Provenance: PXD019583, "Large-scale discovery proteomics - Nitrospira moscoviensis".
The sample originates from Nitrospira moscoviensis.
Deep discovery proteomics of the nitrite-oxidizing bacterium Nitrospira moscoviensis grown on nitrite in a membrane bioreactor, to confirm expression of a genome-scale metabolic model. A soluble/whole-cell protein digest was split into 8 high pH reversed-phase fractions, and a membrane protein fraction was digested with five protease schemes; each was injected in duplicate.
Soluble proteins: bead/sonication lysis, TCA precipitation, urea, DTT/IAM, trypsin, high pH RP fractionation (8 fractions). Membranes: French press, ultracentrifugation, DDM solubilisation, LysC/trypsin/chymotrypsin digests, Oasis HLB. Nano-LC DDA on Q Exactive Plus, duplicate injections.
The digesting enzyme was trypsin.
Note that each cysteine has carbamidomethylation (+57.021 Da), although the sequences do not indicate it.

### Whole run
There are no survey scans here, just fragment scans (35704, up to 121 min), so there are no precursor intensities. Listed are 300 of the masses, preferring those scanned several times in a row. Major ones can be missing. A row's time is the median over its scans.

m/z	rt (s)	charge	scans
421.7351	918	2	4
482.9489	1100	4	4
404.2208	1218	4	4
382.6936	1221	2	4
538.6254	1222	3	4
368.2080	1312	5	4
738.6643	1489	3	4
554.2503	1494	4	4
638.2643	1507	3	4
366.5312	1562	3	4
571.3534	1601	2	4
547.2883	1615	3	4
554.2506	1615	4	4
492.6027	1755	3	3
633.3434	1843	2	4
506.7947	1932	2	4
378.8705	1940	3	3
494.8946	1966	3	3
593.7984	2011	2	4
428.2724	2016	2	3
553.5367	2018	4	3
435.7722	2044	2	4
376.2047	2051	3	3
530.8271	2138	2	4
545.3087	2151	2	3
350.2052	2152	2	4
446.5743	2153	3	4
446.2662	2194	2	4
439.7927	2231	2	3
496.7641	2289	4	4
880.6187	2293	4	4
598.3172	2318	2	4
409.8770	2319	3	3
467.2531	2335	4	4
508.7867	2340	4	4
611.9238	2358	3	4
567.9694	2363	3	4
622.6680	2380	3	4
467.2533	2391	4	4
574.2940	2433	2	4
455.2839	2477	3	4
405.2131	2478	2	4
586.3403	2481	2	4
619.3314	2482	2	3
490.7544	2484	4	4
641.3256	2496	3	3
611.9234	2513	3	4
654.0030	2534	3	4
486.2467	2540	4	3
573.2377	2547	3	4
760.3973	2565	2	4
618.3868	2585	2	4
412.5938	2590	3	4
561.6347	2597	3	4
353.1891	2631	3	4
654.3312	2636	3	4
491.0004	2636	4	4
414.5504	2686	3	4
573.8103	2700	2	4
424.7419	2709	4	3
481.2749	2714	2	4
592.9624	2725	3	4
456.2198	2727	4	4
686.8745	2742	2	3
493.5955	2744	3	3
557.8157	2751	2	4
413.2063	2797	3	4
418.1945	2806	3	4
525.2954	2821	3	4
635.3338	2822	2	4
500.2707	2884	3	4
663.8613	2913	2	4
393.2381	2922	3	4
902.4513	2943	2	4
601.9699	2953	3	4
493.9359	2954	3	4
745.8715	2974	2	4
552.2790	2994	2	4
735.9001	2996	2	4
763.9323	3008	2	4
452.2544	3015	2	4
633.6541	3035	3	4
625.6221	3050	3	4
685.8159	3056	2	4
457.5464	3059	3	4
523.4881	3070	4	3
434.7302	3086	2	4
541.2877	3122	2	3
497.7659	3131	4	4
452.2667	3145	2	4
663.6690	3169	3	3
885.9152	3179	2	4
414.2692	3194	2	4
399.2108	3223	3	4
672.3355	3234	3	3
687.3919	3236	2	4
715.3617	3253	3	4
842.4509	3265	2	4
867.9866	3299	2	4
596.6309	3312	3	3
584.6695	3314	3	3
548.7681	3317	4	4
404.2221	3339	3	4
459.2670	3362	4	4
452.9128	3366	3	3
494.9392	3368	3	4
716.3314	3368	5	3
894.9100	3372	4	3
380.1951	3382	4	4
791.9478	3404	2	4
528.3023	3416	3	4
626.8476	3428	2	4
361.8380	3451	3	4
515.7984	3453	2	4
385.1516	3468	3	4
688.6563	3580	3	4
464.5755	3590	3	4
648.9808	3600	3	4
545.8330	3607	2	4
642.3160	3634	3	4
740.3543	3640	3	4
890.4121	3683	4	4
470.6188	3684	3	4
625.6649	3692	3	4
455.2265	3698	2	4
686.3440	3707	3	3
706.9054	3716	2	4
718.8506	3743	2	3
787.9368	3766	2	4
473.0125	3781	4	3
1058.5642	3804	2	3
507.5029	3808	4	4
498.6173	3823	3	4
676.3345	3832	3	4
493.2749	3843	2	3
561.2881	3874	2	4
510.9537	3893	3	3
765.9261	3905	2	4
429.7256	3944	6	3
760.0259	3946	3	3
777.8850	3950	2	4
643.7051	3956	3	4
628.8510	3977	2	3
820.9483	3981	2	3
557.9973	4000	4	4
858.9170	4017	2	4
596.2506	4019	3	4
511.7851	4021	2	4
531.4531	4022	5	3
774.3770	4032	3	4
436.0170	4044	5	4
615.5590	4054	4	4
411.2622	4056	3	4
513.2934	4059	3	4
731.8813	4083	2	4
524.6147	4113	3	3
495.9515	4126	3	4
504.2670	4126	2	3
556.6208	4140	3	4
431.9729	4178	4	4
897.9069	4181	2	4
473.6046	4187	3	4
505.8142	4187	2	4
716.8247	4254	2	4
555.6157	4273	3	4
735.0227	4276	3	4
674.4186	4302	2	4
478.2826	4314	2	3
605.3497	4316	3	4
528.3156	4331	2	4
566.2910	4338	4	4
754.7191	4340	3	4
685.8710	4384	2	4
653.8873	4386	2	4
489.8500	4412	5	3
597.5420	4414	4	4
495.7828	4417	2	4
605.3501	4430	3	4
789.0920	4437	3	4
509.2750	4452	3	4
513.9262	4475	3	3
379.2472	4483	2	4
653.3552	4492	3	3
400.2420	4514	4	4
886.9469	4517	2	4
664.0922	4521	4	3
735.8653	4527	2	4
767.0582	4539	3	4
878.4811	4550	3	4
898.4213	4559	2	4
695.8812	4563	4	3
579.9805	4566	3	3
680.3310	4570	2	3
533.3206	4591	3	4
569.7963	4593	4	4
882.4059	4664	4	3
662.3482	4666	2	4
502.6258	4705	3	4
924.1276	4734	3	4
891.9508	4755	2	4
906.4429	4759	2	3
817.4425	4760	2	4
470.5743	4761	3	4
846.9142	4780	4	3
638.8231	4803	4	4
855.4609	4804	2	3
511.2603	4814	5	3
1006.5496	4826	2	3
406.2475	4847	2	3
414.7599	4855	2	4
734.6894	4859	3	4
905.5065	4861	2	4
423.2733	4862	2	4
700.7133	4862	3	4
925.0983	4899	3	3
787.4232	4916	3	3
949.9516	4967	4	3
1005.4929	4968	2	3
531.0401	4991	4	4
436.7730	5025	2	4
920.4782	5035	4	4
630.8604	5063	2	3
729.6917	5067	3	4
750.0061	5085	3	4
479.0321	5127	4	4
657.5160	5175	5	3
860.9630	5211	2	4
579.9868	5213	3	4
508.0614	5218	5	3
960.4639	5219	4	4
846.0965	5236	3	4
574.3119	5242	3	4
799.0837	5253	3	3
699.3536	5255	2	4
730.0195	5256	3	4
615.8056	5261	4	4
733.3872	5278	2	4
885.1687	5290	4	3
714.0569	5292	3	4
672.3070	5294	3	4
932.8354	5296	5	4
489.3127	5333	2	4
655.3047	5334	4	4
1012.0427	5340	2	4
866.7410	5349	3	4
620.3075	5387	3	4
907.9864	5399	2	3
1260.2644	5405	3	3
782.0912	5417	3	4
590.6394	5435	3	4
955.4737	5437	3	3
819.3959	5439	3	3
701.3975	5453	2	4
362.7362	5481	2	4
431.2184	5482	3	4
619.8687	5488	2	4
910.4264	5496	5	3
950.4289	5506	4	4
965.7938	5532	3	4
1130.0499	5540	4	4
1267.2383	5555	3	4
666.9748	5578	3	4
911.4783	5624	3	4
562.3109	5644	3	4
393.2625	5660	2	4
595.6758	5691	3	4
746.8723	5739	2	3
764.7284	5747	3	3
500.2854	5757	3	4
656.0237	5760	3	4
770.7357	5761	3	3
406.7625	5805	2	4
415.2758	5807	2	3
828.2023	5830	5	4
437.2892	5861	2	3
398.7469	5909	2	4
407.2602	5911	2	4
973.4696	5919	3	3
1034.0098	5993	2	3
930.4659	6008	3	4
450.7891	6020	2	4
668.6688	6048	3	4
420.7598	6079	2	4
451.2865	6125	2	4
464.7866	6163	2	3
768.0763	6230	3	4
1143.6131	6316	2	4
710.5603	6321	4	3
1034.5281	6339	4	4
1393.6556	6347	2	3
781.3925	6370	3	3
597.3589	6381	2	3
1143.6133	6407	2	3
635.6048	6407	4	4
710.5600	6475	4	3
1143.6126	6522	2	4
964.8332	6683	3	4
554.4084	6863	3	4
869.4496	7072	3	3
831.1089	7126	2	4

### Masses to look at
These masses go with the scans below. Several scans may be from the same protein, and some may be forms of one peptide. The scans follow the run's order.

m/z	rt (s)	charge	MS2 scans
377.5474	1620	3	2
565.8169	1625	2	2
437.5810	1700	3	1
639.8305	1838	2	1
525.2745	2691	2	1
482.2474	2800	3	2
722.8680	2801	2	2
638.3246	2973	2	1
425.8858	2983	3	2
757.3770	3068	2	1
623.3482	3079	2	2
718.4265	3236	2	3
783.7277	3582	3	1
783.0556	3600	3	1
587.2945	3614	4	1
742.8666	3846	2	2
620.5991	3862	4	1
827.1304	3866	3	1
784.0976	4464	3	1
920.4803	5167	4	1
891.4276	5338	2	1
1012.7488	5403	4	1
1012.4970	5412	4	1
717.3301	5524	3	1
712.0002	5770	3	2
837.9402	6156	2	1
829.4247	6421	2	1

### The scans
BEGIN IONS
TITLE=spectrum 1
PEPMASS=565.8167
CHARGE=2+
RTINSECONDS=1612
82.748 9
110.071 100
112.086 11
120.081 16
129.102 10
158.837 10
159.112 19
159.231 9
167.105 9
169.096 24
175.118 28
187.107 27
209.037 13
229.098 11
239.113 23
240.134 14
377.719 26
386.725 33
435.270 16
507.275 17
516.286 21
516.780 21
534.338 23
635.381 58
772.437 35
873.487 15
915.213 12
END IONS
Annotated peaks: {"H immonium": 110.071, "R-NH3 immonium": 112.086, "F immonium": 120.081, "a2": 159.112, "b2-H2O": 169.096, "y1": 175.118, "b2": 187.107, "int TH": 239.113, "b3-H2O": 240.134, "y6-H2O^2": 377.719, "y6^2": 386.725, "y3": 435.270, "y9-H2O^2": 507.275, "y9^2": 516.286, "y4": 534.338, "y5": 635.381, "y6": 772.437, "y7": 873.487}
Ranked matches:
  VSATHTVIFR, very strong
Protein: Spermidine/putrescine import ATP-binding protein PotA (potA, A0A0K2G9S3)

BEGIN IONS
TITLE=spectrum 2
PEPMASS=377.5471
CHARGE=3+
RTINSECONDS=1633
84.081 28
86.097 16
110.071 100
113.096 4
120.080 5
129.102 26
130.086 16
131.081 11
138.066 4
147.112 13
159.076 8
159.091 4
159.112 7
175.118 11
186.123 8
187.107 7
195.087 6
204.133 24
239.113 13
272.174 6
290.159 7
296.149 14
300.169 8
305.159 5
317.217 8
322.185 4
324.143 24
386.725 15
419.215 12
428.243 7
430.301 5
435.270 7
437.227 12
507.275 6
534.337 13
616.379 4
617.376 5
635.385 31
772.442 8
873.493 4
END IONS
The same neutral mass as scan 1, at another charge and at about the same time. Recurring here: that scan's b2, y1, y3, y4, y5, y6, y6^2 and y7.
Annotated peaks: {"L/I immonium": 86.097, "H immonium": 110.071, "F immonium": 120.080, "int SA-CO": 131.081, "int SA": 159.076, "a2": 159.112, "y1": 175.118, "b2": 187.107, "int TH": 239.113, "y2-NH3": 305.159, "y2": 322.185, "y6^2": 386.725, "y7-H2O^2": 428.243, "y3": 435.270, "y9-H2O^2": 507.275, "y4": 534.337, "y5-H2O": 617.376, "y5": 635.385, "y6": 772.442, "y7": 873.493}
Ranked matches:
  VSATHTVIFR, very strong
Protein: Spermidine/putrescine import ATP-binding protein PotA (potA, A0A0K2G9S3)

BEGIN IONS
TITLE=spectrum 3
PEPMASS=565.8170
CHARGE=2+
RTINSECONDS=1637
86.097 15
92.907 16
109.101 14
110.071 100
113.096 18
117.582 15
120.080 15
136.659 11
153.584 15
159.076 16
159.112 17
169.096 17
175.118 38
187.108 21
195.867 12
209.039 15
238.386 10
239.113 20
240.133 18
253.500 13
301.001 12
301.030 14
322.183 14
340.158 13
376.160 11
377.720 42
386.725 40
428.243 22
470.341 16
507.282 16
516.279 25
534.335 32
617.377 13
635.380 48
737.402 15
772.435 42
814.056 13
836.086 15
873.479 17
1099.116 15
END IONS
Same neutral mass as scan 2, in a different charge state and at about the same time. Recurring here: scan 2's b2, y1, y2, y4, y5, y6, y6^2 and y7.
Annotated peaks: {"L/I immonium": 86.097, "H immonium": 110.071, "F immonium": 120.080, "int SA": 159.076, "a2": 159.112, "b2-H2O": 169.096, "y1": 175.118, "b2": 187.108, "int TH": 239.113, "b3-H2O": 240.133, "y2": 322.183, "int THT": 340.158, "y6-H2O^2": 377.720, "y6^2": 386.725, "y7-H2O^2": 428.243, "y9-H2O^2": 507.282, "y9^2": 516.279, "y4": 534.335, "y5-H2O": 617.377, "y5": 635.380, "y6": 772.435, "y7": 873.479}
Ranked matches:
  VSATHTVIFR, very strong
Protein: Spermidine/putrescine import ATP-binding protein PotA (potA, A0A0K2G9S3)

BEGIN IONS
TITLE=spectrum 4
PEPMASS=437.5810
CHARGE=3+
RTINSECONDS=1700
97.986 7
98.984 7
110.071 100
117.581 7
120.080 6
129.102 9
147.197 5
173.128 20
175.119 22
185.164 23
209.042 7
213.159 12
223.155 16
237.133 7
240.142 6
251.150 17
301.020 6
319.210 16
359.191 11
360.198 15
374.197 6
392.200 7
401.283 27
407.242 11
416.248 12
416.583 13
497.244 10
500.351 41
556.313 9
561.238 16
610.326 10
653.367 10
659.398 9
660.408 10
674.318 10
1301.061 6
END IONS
Annotated peaks: {"H immonium": 110.071, "y1": 175.119, "int VL-CO": 185.164, "int VL": 213.159, "int LH-CO": 223.155, "int HV": 237.133, "b2-CH4SO": 240.142, "int LH": 251.150, "y5^2": 319.210, "y3": 401.283, "prec-CH4SO^3": 416.248, "prec-CH4SO^3 M+1": 416.583, "b4-CH4SO": 497.244, "y4": 500.351, "b4": 561.238, "b5-CH4SO": 610.326, "b5": 674.318}
Ranked matches:
  M[Oxidation]RQELHVLLR, very strong
Protein: Spermidine/putrescine import ATP-binding protein PotA (potA, A0A0K2G9S3)

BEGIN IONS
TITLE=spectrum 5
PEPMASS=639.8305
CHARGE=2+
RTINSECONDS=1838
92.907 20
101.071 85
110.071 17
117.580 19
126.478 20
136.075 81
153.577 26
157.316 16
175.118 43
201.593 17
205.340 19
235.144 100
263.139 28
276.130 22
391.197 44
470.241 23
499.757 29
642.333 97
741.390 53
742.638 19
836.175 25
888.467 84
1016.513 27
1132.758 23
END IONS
Annotated peaks: {"Q immonium": 101.071, "H immonium": 110.071, "Y immonium": 136.075, "y1": 175.118, "a2": 235.144, "b2": 263.139, "b3": 391.197, "y4": 470.241, "y9-H2O^2": 499.757, "y6": 642.333, "y7": 741.390, "y8": 888.467, "y9": 1016.513}
Ranked matches:
  YVQFVTATGHR, very strong
Protein: Sulfatase-modifying factor enzyme-like domain-containing protein (NITMOv2_4526, A0A0K2GIZ1)

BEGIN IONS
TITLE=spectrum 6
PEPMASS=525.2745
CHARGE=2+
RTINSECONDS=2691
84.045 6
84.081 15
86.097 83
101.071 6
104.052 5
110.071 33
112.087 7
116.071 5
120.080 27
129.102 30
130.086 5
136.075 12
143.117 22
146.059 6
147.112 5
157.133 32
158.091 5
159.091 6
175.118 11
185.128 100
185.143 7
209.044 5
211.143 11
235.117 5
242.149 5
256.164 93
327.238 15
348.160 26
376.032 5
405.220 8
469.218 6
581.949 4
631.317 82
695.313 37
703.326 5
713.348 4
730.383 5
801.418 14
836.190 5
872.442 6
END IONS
Annotated peaks: {"E-H2O immonium": 84.045, "L/I immonium": 86.097, "M immonium": 104.052, "R-NH3 immonium": 112.087, "F immonium": 120.080, "a2": 157.133, "y1-NH3": 158.091, "y1": 175.118, "b2": 185.128, "int AAV": 242.149, "b3": 256.164, "y5^2": 348.160, "y3-CH4SO": 405.220, "y3": 469.218, "y5-CH4SO": 631.317, "y5": 695.313, "y6-CH4SO": 730.383, "y7-CH4SO": 801.418}
Ranked matches:
  LAAVPEFM[Oxidation]R, very strong
Protein: Light-independent protochlorophyllide reductase subunit B-like C-terminal domain-containing protein (NITMOv2_0362, A0A0K2G763)

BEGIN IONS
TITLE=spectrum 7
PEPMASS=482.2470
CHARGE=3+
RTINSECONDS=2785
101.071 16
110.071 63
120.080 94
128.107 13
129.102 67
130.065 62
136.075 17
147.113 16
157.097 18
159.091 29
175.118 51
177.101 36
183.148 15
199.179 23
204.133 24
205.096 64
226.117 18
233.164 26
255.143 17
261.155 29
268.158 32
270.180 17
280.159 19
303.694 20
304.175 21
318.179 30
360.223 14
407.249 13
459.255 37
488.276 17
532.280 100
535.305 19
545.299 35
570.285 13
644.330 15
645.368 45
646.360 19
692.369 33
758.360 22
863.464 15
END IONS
Annotated peaks: {"F immonium": 120.080, "y1-H2O": 129.102, "y1": 147.113, "W immonium": 159.091, "y2": 261.155, "b2": 304.175, "y4": 459.255, "b4-NH3": 570.285, "b5": 644.330}
Ranked matches:
  RFPWGNVEPTNK, very strong
Protein: Sulfatase-modifying factor enzyme-like domain-containing protein (NITMOv2_4526, A0A0K2GIZ1)

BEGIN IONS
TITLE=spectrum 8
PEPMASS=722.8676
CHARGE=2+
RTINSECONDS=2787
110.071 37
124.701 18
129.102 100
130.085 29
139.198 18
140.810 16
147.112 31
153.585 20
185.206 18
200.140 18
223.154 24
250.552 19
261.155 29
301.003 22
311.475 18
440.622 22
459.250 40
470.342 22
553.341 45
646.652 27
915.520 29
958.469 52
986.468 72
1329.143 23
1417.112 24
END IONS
Same neutral mass as scan 7, at another charge and at about the same time. The peaks in common include scan 7's y1, y2 and y4.
Annotated peaks: {"y1-H2O": 129.102, "y1-NH3": 130.085, "y1": 147.112, "y2": 261.155, "y4": 459.250, "b8": 986.468}
Ranked matches:
  RFPWGNVEPTNK, strong
Protein: Sulfatase-modifying factor enzyme-like domain-containing protein (NITMOv2_4526, A0A0K2GIZ1)

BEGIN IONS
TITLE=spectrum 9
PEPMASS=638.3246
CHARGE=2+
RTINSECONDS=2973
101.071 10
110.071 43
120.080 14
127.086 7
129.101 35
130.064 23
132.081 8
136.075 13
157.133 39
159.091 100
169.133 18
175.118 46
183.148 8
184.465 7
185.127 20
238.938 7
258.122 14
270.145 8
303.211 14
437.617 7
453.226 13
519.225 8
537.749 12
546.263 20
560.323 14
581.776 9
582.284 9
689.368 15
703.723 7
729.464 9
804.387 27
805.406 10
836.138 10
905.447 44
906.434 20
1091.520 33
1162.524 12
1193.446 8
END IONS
Annotated peaks: {"a2": 157.133, "W immonium": 159.091, "y1": 175.118, "b2": 185.127, "int AW": 258.122, "y2": 303.211, "y7^2": 453.226, "y8-NH3^2": 537.749, "y8^2": 546.263, "y4": 560.323, "y9^2": 581.776, "y5": 689.368, "y6": 804.387, "y7": 905.447, "y8": 1091.520}
Ranked matches:
  IAWTDEAWKR, very strong
Protein: Light-independent protochlorophyllide reductase subunit B-like C-terminal domain-containing protein (NITMOv2_0362, A0A0K2G763)

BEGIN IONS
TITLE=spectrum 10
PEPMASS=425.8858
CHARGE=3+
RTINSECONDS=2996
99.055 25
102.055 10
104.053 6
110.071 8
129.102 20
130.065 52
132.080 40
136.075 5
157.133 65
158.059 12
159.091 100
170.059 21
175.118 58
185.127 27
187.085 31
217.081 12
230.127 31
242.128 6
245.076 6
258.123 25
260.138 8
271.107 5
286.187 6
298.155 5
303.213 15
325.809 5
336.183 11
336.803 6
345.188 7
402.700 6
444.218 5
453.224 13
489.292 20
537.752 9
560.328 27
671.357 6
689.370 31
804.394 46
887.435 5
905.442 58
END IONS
The same neutral mass as scan 9, at another charge and at about the same time. Shared peaks include that scan's b2, y1, y2, y4, y5, y6, y7 and y7^2.
Annotated peaks: {"E immonium": 102.055, "a2": 157.133, "W immonium": 159.091, "y1": 175.118, "b2": 185.127, "int TD": 217.081, "int AW-CO": 230.127, "int DE": 245.076, "int AW": 258.123, "y2-NH3": 286.187, "y2": 303.213, "y5-H2O^2": 336.183, "y5^2": 345.188, "y6^2": 402.700, "y7-H2O^2": 444.218, "y7^2": 453.224, "y3": 489.292, "y8-NH3^2": 537.752, "y4": 560.328, "y5-H2O": 671.357, "y5": 689.370, "y6": 804.394, "y7-H2O": 887.435, "y7": 905.442}
Ranked matches:
  IAWTDEAWKR, very strong
Protein: Light-independent protochlorophyllide reductase subunit B-like C-terminal domain-containing protein (NITMOv2_0362, A0A0K2G763)

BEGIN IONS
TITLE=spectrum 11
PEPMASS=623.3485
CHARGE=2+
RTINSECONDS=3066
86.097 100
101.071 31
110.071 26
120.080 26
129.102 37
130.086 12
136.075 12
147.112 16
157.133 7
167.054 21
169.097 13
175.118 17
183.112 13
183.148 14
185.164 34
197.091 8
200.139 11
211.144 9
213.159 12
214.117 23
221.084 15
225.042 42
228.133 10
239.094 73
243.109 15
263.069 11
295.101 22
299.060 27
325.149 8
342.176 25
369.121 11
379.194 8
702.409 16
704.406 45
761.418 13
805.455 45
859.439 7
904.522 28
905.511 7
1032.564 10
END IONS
Annotated peaks: {"L/I immonium": 86.097, "Q immonium": 101.071, "F immonium": 120.080, "y1": 175.118, "b2-NH3": 197.091, "b2": 214.117, "b3-NH3": 325.149, "b3": 342.176, "y6": 704.406, "y7": 805.455, "y8": 904.522}
Ranked matches:
  VNQVTPALFTR, very strong
Protein: Endonuclease III (nth, A0A0K2GC23)

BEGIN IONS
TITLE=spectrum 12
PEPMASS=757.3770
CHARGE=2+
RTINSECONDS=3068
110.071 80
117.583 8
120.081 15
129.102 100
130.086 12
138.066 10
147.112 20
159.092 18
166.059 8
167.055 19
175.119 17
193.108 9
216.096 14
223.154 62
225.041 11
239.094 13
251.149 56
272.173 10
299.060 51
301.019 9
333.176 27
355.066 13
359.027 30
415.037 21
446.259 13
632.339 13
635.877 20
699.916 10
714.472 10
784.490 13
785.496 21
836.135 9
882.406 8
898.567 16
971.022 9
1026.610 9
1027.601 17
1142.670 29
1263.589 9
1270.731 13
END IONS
Annotated peaks: {"H immonium": 110.071, "F immonium": 120.081, "y1-H2O": 129.102, "y1-NH3": 130.086, "y1": 147.112, "W immonium": 159.092, "a2": 223.154, "b2": 251.149, "y3": 333.176, "y4": 446.259, "y5": 632.339, "b7": 882.406, "y10": 1263.589}
Ranked matches:
  HLNFNQQWIGEK, strong
Protein: Sulfatase-modifying factor enzyme-like domain-containing protein (NITMOv2_4526, A0A0K2GIZ1)

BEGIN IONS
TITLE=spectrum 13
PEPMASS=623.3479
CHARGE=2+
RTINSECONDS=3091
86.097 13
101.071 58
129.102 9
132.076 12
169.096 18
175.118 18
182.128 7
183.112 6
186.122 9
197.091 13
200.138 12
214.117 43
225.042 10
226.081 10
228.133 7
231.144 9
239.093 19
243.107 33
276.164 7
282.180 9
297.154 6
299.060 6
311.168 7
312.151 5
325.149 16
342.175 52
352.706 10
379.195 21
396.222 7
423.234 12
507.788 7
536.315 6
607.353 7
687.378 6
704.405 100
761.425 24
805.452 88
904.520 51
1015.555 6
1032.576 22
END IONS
Same precursor as scan 11 and at about the same time. The peaks in common include scan 11's b2, b3, y1, y6, y7 and y8.
Annotated peaks: {"L/I immonium": 86.097, "Q immonium": 101.071, "int PA": 169.096, "y1": 175.118, "a2": 186.122, "b2-NH3": 197.091, "int QV-CO": 200.138, "b2": 214.117, "int QV": 228.133, "int NQ": 243.107, "y2": 276.164, "int PAL": 282.180, "b3-NH3": 325.149, "b3": 342.175, "y6^2": 352.706, "y3": 423.234, "y9-H2O^2": 507.788, "y4": 536.315, "y5": 607.353, "y6-NH3": 687.378, "y6": 704.405, "y7": 805.452, "y8": 904.520, "y9-NH3": 1015.555, "y9": 1032.576}
Ranked matches:
  VNQVTPALFTR, very strong
Protein: Endonuclease III (nth, A0A0K2GC23)

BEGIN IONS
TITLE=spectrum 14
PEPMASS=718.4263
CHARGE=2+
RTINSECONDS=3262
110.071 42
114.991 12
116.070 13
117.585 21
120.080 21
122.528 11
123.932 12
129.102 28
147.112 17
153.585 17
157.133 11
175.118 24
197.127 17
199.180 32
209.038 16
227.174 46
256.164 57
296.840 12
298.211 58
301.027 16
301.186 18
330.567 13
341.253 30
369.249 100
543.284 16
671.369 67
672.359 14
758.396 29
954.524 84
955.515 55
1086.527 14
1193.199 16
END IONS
Annotated peaks: {"y1-H2O": 129.102, "y1": 147.112, "int PV": 197.127, "a2": 199.180, "b2": 227.174, "int IAA": 256.164, "b3": 298.211, "a4": 341.253, "b4": 369.249, "y7": 671.369, "y8": 758.396, "y10": 954.524}
Ranked matches:
  IIAAIPVSPPSTAAK, very strong
Protein: Putative Phosphoribosyltransferase (NITMOv2_3934, A0A0K2GHH7)

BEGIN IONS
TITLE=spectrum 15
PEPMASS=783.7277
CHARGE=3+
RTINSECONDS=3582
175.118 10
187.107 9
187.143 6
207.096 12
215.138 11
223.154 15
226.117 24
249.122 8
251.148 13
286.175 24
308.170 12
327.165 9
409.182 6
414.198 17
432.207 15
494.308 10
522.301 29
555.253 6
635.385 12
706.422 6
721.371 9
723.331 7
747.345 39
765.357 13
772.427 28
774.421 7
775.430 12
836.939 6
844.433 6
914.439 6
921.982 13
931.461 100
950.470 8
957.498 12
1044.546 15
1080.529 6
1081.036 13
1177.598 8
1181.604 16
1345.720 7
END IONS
Annotated peaks: {"y1": 175.118, "b2": 187.107, "y6": 706.422, "y14^2": 775.430, "y19^2": 1080.529, "y19^2 M+1": 1081.036}
Ranked matches:
  SVSCAYEPARPAVHDISFLAR with an M+3 precursor, weak
Protein: Spermidine/putrescine import ATP-binding protein PotA (potA, A0A0K2G9S3), if the peptide is right

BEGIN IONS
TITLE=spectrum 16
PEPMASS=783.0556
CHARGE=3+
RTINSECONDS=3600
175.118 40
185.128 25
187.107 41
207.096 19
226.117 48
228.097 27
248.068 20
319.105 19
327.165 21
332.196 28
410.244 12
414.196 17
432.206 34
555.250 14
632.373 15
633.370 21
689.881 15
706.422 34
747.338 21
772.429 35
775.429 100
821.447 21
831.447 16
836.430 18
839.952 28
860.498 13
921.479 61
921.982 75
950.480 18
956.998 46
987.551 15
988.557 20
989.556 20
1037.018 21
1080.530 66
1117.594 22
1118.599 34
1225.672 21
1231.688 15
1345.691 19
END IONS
Annotated peaks: {"y1": 175.118, "int LA": 185.128, "b2": 187.107, "int SC": 248.068, "int SCA": 319.105, "int FLA": 332.196, "y6": 706.422, "y14^2": 775.429, "y7": 821.447, "y15^2": 839.952, "y16^2": 921.479, "y16^2 M+1": 921.982, "y17^2": 956.998, "y18^2": 1037.018, "y19^2": 1080.530, "y11": 1225.672}
Ranked matches:
  SVSCAYEPARPAVHDISFLAR with an M+1 precursor, very strong
Protein: Spermidine/putrescine import ATP-binding protein PotA (potA, A0A0K2G9S3)

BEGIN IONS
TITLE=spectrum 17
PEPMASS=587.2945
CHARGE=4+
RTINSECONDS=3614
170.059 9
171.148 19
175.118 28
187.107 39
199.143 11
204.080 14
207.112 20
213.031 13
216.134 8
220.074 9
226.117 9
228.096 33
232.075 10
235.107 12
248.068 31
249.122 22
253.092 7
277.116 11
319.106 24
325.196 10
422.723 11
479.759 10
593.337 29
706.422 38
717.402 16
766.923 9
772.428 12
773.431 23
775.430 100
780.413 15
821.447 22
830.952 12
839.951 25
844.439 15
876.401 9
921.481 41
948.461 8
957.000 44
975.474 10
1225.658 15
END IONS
Annotated peaks: {"y1": 175.118, "b2": 187.107, "int CA-CO": 204.080, "int AY-CO": 207.112, "int SC-CO": 220.074, "int CA": 232.075, "int AY": 235.107, "int SC": 248.068, "int HD": 253.092, "int SCA": 319.106, "int PAR": 325.196, "y8^2": 479.759, "y5": 593.337, "y6": 706.422, "y14-NH3^2": 766.923, "y14^2": 775.430, "y7": 821.447, "y15-H2O^2": 830.952, "y15^2": 839.951, "y16^2": 921.481, "y17^2": 957.000, "y11": 1225.658}
Ranked matches:
  SVSCAYEPARPAVHDISFLAR, very strong
Protein: Spermidine/putrescine import ATP-binding protein PotA (potA, A0A0K2G9S3)

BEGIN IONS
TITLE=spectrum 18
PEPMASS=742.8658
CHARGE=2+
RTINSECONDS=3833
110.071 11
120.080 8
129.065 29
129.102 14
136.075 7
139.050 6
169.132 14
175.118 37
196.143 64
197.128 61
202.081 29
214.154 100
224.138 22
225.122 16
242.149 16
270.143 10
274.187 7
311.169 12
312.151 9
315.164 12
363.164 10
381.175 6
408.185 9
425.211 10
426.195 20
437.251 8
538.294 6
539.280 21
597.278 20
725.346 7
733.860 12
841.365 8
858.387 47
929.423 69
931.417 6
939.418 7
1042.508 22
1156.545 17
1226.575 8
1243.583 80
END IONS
Annotated peaks: {"F immonium": 120.080, "Y immonium": 136.075, "y1": 175.118, "int SN": 202.081, "a2": 214.154, "b2-H2O": 224.138, "b2-NH3": 225.122, "b2": 242.149, "y2": 274.187, "b3-H2O": 311.169, "b3-NH3": 312.151, "int ISN": 315.164, "b4-H2O": 425.211, "b4-NH3": 426.195, "y3": 437.251, "b5-H2O": 538.294, "b5-NH3": 539.280, "y4": 597.278, "prec-H2O^2": 733.860, "y6-NH3": 841.365, "y6": 858.387, "y7": 929.423, "y8": 1042.508, "y9": 1156.545, "y10": 1243.583}
Ranked matches:
  QISNLANFCYVR, very strong
Protein: UTP--glucose-1-phosphate uridylyltransferase (galU, A0A0K2GG59)

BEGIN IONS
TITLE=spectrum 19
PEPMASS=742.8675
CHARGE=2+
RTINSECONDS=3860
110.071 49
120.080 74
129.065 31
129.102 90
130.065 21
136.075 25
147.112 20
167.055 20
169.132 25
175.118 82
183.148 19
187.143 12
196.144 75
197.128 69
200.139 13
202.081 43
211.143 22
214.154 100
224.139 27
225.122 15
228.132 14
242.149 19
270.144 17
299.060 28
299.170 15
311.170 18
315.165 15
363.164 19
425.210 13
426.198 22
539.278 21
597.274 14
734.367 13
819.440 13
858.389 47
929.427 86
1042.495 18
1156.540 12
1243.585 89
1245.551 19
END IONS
Same precursor as scan 18 and at about the same time. Shared peaks include that scan's b2, y1, y4, y6, y7, y8, y9 and y10.
Annotated peaks: {"F immonium": 120.080, "Y immonium": 136.075, "y1": 175.118, "int NL-CO": 200.139, "int SN": 202.081, "a2": 214.154, "b2-H2O": 224.139, "b2-NH3": 225.122, "int NL": 228.132, "b2": 242.149, "int NLA": 299.170, "b3-H2O": 311.170, "int ISN": 315.165, "b4-H2O": 425.210, "b4-NH3": 426.198, "b5-NH3": 539.278, "y4": 597.274, "y6": 858.389, "y7": 929.427, "y8": 1042.495, "y9": 1156.540, "y10": 1243.585}
Ranked matches:
  QISNLANFCYVR, very strong
Protein: UTP--glucose-1-phosphate uridylyltransferase (galU, A0A0K2GG59)

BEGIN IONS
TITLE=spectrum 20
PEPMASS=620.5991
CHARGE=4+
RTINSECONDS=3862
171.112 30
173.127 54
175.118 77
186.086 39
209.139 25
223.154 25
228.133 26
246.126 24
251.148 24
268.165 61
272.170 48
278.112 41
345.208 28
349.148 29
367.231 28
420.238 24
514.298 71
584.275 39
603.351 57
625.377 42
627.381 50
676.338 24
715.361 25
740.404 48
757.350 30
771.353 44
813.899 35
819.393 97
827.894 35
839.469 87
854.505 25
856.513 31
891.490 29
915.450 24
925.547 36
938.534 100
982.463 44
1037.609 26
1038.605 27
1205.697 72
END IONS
Annotated peaks: {"int LG": 171.112, "y1": 175.118, "int AN": 186.086, "int LGG": 228.133, "int PAV": 268.165, "int YGQ": 349.148, "int PAVV": 367.231, "y7^2": 420.238, "b5": 514.298, "y11^2": 603.351, "y5": 625.377, "b6": 627.381, "y6": 740.404, "y7": 839.469, "b9": 854.505, "b10": 925.547, "y8": 938.534, "y9": 1037.609, "y9 M+1": 1038.605, "y11": 1205.697}
Ranked matches:
  KTANVILGGAYGQPAVVVDTHVIR with an M+1 precursor, strong
Protein: Endonuclease III (nth, A0A0K2GC23)

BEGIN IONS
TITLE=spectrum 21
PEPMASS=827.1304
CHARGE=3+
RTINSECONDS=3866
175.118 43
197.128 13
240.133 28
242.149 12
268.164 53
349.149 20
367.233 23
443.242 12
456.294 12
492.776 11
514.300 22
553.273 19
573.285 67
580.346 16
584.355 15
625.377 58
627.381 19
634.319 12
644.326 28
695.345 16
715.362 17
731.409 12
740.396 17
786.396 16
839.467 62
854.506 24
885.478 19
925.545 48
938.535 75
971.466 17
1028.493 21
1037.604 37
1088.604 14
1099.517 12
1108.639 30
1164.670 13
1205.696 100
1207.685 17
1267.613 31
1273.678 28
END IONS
Annotated peaks: {"y1": 175.118, "int PAV": 268.164, "int YGQ": 349.149, "int PAVV": 367.233, "b5": 514.300, "y5": 625.377, "b6": 627.381, "y6": 740.396, "y7": 839.467, "b9": 854.506, "b10": 925.545, "y8": 938.535, "y9": 1037.604, "b11": 1088.604, "y10": 1108.639, "y11": 1205.696, "b13": 1273.678}
Ranked matches:
  KTANVILGGAYGQPAVVVDTHVIR with an M+1 precursor, very strong
Protein: Endonuclease III (nth, A0A0K2GC23)

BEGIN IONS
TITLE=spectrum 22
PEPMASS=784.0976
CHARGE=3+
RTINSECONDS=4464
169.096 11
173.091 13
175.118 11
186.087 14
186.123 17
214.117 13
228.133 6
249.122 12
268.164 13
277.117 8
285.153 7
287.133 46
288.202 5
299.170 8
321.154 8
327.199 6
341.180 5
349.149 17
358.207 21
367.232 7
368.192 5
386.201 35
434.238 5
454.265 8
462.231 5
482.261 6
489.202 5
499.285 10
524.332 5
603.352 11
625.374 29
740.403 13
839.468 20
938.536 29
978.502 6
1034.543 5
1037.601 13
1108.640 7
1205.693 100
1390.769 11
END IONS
Annotated peaks: {"int PA": 169.096, "b2": 173.091, "y1": 175.118, "int AN": 186.087, "int NV-CO": 186.123, "int NV": 214.117, "int LGG": 228.133, "int PAV": 268.164, "int ANV": 285.153, "b3": 287.133, "y2": 288.202, "int LGGA": 299.170, "int NVI": 327.199, "int YGQ": 349.149, "a4": 358.207, "int PAVV": 367.232, "b4-H2O": 368.192, "b4": 386.201, "b5-NH3": 482.261, "b5": 499.285, "y4": 524.332, "y11^2": 603.352, "y5": 625.374, "y6": 740.403, "y7": 839.468, "y8": 938.536, "y9": 1037.601, "y10": 1108.640, "y11": 1205.693, "y13": 1390.769}
Ranked matches:
  TANVILGGAYGQPAVVVDTHVIR, very strong
Protein: Endonuclease III (nth, A0A0K2GC23)

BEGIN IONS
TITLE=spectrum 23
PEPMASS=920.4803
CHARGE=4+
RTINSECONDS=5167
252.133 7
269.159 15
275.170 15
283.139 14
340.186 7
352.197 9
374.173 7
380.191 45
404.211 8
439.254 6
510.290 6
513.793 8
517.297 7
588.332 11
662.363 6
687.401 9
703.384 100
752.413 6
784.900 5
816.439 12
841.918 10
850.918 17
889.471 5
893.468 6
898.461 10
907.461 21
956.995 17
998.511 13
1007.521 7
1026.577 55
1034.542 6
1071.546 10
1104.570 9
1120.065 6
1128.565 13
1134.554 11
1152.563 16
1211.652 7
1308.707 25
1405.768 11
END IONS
Annotated peaks: no ion series assigned
Ranked matches: none found

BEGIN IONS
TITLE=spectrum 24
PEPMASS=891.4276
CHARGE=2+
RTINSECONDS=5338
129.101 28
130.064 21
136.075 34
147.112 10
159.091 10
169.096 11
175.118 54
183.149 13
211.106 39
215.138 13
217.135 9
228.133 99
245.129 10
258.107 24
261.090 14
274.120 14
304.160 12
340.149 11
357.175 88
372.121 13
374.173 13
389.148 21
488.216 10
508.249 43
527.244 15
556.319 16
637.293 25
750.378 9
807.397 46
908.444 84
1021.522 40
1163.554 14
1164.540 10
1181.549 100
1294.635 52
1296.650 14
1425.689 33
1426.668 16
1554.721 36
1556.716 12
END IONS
Annotated peaks: {"y1": 175.118, "b2-NH3": 211.106, "int LT": 215.138, "int ML-CO": 217.135, "b2": 228.133, "int ML": 245.129, "int QE": 258.107, "int EM": 261.090, "int LC": 274.120, "y2": 304.160, "b3-NH3": 340.149, "b3": 357.175, "int EML": 374.173, "int QEM": 389.148, "b4": 488.216, "y4": 508.249, "y5": 637.293, "y6": 750.378, "y7": 807.397, "y8": 908.444, "y9": 1021.522, "y10-H2O": 1163.554, "y10-NH3": 1164.540, "y10": 1181.549, "y11": 1294.635, "y12": 1425.689, "y13": 1554.721}
Ranked matches:
  VQEMLCLTGLEGFER, very strong
Protein: Spermidine/putrescine import ATP-binding protein PotA (potA, A0A0K2G9S3)

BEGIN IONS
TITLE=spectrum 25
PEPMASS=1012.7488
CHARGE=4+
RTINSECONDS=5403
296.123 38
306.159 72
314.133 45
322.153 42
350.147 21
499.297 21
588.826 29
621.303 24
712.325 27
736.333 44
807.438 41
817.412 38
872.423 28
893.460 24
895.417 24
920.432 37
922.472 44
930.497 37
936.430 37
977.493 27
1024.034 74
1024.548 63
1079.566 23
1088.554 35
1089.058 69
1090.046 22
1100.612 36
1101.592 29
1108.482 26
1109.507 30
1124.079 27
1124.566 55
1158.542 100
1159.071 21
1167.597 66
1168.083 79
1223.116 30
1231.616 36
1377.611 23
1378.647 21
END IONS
Annotated peaks: {"int PDT-H2O": 296.123, "int PDT": 314.133, "b7": 712.325, "b14^2": 736.333, "y7": 807.438, "y14^2": 817.412, "y8": 922.472, "y19^2": 1024.034, "y20-H2O^2": 1079.566, "y20^2": 1088.554, "y20^2 M+1": 1089.058, "y21^2": 1124.079, "b11": 1158.542, "y22-NH3^2": 1159.071, "y22^2": 1167.597, "y23-NH3^2": 1223.116, "y23^2": 1231.616, "b27^2": 1378.647}
Ranked matches:
  SGTVHTELGEFPDTLQSAEGASVVVMIRPDDIHAVPDR with an M+2 precursor, strong
Protein: Spermidine/putrescine import ATP-binding protein PotA (potA, A0A0K2G9S3)

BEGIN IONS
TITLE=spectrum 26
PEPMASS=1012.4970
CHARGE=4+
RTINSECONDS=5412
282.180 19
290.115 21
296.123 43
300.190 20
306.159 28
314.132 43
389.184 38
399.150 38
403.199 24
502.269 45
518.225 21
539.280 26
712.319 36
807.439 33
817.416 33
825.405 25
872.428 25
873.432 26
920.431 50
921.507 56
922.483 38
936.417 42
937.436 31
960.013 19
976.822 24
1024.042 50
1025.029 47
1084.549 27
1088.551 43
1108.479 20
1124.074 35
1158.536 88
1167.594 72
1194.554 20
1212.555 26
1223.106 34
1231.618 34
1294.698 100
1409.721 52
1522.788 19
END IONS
Annotated peaks: {"int PDT-H2O": 296.123, "int PDT": 314.132, "y5-H2O": 539.280, "b7": 712.319, "y7": 807.439, "y14^2": 817.416, "b8": 825.405, "y8": 922.483, "y17^2": 960.013, "y19^2": 1024.042, "y20^2": 1088.551, "y21^2": 1124.074, "b11": 1158.536, "y22^2": 1167.594, "y23-NH3^2": 1223.106, "y23^2": 1231.618}
Ranked matches:
  SGTVHTELGEFPDTLQSAEGASVVVMIRPDDIHAVPDR with an M+1 precursor, strong
Protein: Spermidine/putrescine import ATP-binding protein PotA (potA, A0A0K2G9S3)

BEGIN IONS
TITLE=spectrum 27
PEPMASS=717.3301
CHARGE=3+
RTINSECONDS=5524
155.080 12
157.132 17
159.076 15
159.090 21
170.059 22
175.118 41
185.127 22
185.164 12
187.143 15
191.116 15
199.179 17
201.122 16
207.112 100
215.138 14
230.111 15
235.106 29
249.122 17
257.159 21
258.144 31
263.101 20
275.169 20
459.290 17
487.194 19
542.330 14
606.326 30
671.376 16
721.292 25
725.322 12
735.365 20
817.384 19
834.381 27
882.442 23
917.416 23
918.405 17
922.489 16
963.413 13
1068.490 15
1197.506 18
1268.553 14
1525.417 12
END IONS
Annotated peaks: {"int AL-CO": 157.132, "int AL": 185.127, "int LT-CO": 187.143, "a2": 207.112, "int LT": 215.138, "b2": 235.106, "int TF": 249.122, "y2-H2O": 257.159, "y2-NH3": 258.144, "int FD": 263.101, "y2": 275.169, "y4": 459.290, "int GYHE": 487.194, "y5-CH4SO": 542.330, "y5": 606.326, "b6": 721.292, "y6": 735.365, "b7": 834.381, "y7": 882.442, "b8-H2O": 917.416, "y9": 1068.490, "b10": 1197.506, "b11": 1268.553}
Ranked matches:
  SFGYHELTFDAFEM[Oxidation]ALQK, very strong
Protein: Light-independent protochlorophyllide reductase subunit B-like C-terminal domain-containing protein (NITMOv2_0362, A0A0K2G763)

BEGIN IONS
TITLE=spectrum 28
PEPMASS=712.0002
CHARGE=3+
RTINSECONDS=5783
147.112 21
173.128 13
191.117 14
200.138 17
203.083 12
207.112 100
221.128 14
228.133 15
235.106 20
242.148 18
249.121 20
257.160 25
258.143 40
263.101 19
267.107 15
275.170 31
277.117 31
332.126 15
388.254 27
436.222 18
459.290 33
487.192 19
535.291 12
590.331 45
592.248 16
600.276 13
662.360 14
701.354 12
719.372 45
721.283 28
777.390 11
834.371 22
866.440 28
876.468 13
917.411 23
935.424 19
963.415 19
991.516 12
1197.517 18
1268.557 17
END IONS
Relative to scan 27, this peptide measures about 15.99 Da lighter. Recurring here: scan 27's b2, b7, b10, b11, y2 and y4. Shifted by that mass: that scan's y5 to 590.331, y6 to 719.372, y7 to 866.440.
Annotated peaks: {"y1": 147.112, "int MA": 203.083, "a2": 207.112, "int TF-CO": 221.128, "b2": 235.106, "int LQ": 242.148, "int TF": 249.121, "y2-H2O": 257.160, "y2-NH3": 258.143, "int FD": 263.101, "int HE": 267.107, "y2": 275.170, "int FE": 277.117, "int EMA": 332.126, "y3": 388.254, "y4": 459.290, "int GYHE": 487.192, "y5": 590.331, "b5": 592.248, "y6": 719.372, "b7": 834.371, "y7": 866.440, "b8-H2O": 917.411, "b8": 935.424, "b10": 1197.517, "b11": 1268.557}
Ranked matches:
  SFGYHELTFDAFEMALQK, very strong
Protein: Light-independent protochlorophyllide reductase subunit B-like C-terminal domain-containing protein (NITMOv2_0362, A0A0K2G763)

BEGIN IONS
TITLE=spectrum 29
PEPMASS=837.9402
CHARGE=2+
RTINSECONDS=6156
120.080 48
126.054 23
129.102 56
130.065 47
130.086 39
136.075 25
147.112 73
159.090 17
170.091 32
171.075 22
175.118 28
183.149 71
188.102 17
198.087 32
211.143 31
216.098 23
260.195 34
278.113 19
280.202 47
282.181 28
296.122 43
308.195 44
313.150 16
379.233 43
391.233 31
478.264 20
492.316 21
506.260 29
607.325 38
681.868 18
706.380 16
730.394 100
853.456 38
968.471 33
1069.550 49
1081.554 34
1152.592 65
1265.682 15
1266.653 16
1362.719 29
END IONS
Annotated peaks: {"F immonium": 120.080, "y1-H2O": 129.102, "y1-NH3": 130.086, "y1": 147.112, "int PI-CO": 183.149, "a2": 188.102, "b2-H2O": 198.087, "int PI": 211.143, "b2": 216.098, "y2": 260.195, "int PIA": 282.181, "b3-NH3": 296.122, "int PPI": 308.195, "b3": 313.150, "int PPIA": 379.233, "y3": 391.233, "int PPIAL": 492.316, "y4": 506.260, "y12^2": 681.868, "y6": 706.380, "y13^2": 730.394, "y7": 853.456, "y8": 968.471, "y9": 1081.554, "y10": 1152.592, "y11": 1265.682, "b12-H2O": 1266.653, "y12": 1362.719}
Ranked matches:
  QSPPIALDFVTDMLK, very strong
Protein: Light-independent protochlorophyllide reductase subunit B-like C-terminal domain-containing protein (NITMOv2_0362, A0A0K2G763)

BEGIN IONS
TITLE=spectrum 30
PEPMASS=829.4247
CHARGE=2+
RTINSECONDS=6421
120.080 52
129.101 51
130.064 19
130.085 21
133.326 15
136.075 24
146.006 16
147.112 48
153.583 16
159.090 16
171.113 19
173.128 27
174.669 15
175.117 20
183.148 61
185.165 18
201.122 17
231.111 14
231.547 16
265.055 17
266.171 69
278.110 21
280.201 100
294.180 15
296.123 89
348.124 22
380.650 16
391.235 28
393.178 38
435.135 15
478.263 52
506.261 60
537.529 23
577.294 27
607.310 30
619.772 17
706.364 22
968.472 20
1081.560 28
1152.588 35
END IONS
Relative to scan 29, this peptide measures about 17.03 Da lighter. Shared peaks include that scan's y1, y3, y8 and y9. Shifted by that mass: scan 29's b3 to 296.123.
Annotated peaks: {"F immonium": 120.080, "y1-H2O": 129.101, "y1-NH3": 130.085, "y1": 147.112, "int VT-CO": 173.128, "int VT": 201.122, "b3-H2O": 278.110, "b3": 296.123, "y3": 391.235, "b4": 393.178, "a5": 478.263, "b5": 506.261, "b6": 577.294, "y5": 607.310, "y8": 968.472, "y9": 1081.560, "b11": 1152.588}
Ranked matches:
  [Gln->pyro-Glu]-QSPPIALDFVTDMLK, very strong
Protein: Light-independent protochlorophyllide reductase subunit B-like C-terminal domain-containing protein (NITMOv2_0362, A0A0K2G763)

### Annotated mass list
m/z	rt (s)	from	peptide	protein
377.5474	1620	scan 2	VSATHTVIFR	potA
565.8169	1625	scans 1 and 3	VSATHTVIFR	potA
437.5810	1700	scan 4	M[Oxidation]RQELHVLLR	potA
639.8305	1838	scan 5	YVQFVTATGHR	Sulfatase-modifying factor enzyme-like domain-containing protein (A0A0K2GIZ1)
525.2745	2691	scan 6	LAAVPEFM[Oxidation]R	Light-independent protochlorophyllide reductase subunit B-like C-terminal domain-containing protein (A0A0K2G763)
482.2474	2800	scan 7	RFPWGNVEPTNK	Sulfatase-modifying factor enzyme-like domain-containing protein (A0A0K2GIZ1)
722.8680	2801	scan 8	RFPWGNVEPTNK	Sulfatase-modifying factor enzyme-like domain-containing protein (A0A0K2GIZ1)
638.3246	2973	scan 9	IAWTDEAWKR	Light-independent protochlorophyllide reductase subunit B-like C-terminal domain-containing protein (A0A0K2G763)
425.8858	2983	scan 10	IAWTDEAWKR	Light-independent protochlorophyllide reductase subunit B-like C-terminal domain-containing protein (A0A0K2G763)
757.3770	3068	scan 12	HLNFNQQWIGEK	Sulfatase-modifying factor enzyme-like domain-containing protein (A0A0K2GIZ1)
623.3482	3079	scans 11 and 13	VNQVTPALFTR	nth
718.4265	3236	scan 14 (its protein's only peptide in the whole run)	IIAAIPVSPPSTAAK	Putative Phosphoribosyltransferase (A0A0K2GHH7) (rests on one peptide)
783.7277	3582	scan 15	SVSCAYEPARPAVHDISFLAR with an M+3 precursor (uncertain)	potA, if the peptide is right
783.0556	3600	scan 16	SVSCAYEPARPAVHDISFLAR with an M+1 precursor	potA
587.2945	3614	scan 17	SVSCAYEPARPAVHDISFLAR	potA
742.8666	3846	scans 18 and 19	QISNLANFCYVR	galU
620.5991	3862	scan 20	KTANVILGGAYGQPAVVVDTHVIR with an M+1 precursor	nth
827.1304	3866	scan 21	KTANVILGGAYGQPAVVVDTHVIR with an M+1 precursor	nth
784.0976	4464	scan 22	TANVILGGAYGQPAVVVDTHVIR	nth
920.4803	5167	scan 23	no label	-
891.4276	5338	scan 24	VQEMLCLTGLEGFER	potA
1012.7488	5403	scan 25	SGTVHTELGEFPDTLQSAEGASVVVMIRPDDIHAVPDR with an M+2 precursor	potA
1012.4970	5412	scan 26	SGTVHTELGEFPDTLQSAEGASVVVMIRPDDIHAVPDR with an M+1 precursor	potA
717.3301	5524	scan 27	SFGYHELTFDAFEM[Oxidation]ALQK	Light-independent protochlorophyllide reductase subunit B-like C-terminal domain-containing protein (A0A0K2G763)
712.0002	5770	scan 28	SFGYHELTFDAFEMALQK	Light-independent protochlorophyllide reductase subunit B-like C-terminal domain-containing protein (A0A0K2G763)
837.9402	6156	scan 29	QSPPIALDFVTDMLK	Light-independent protochlorophyllide reductase subunit B-like C-terminal domain-containing protein (A0A0K2G763)
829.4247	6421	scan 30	[Gln->pyro-Glu]-QSPPIALDFVTDMLK	Light-independent protochlorophyllide reductase subunit B-like C-terminal domain-containing protein (A0A0K2G763)

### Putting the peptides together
- Scans 1, 2, 3, 4, 16, 17, 24, 25 and 26: 5 peptides of Spermidine/putrescine import ATP-binding protein PotA (potA, A0A0K2G9S3). These scans cover residues 34-54, 143-157, 201-210, 275-312 and 360-369 of its 374 residues. Scan 15 may belong here too.
- Scans 5, 7, 8 and 12: 3 peptides of Sulfatase-modifying factor enzyme-like domain-containing protein (NITMOv2_4526, A0A0K2GIZ1). These scans cover residues 83-93 and 156-179 of its 275 residues.
- Scans 6, 9, 10, 27, 28, 29 and 30: 4 peptides of Light-independent protochlorophyllide reductase subunit B-like C-terminal domain-containing protein (NITMOv2_0362, A0A0K2G763). These scans cover residues 95-103, 160-174, 205-214 and 264-281 of its 333 residues.
- Scans 11, 13, 20, 21 and 22: 3 peptides of Endonuclease III (nth, A0A0K2GC23). These scans cover residues 57-67 and 130-153 of its 221 residues.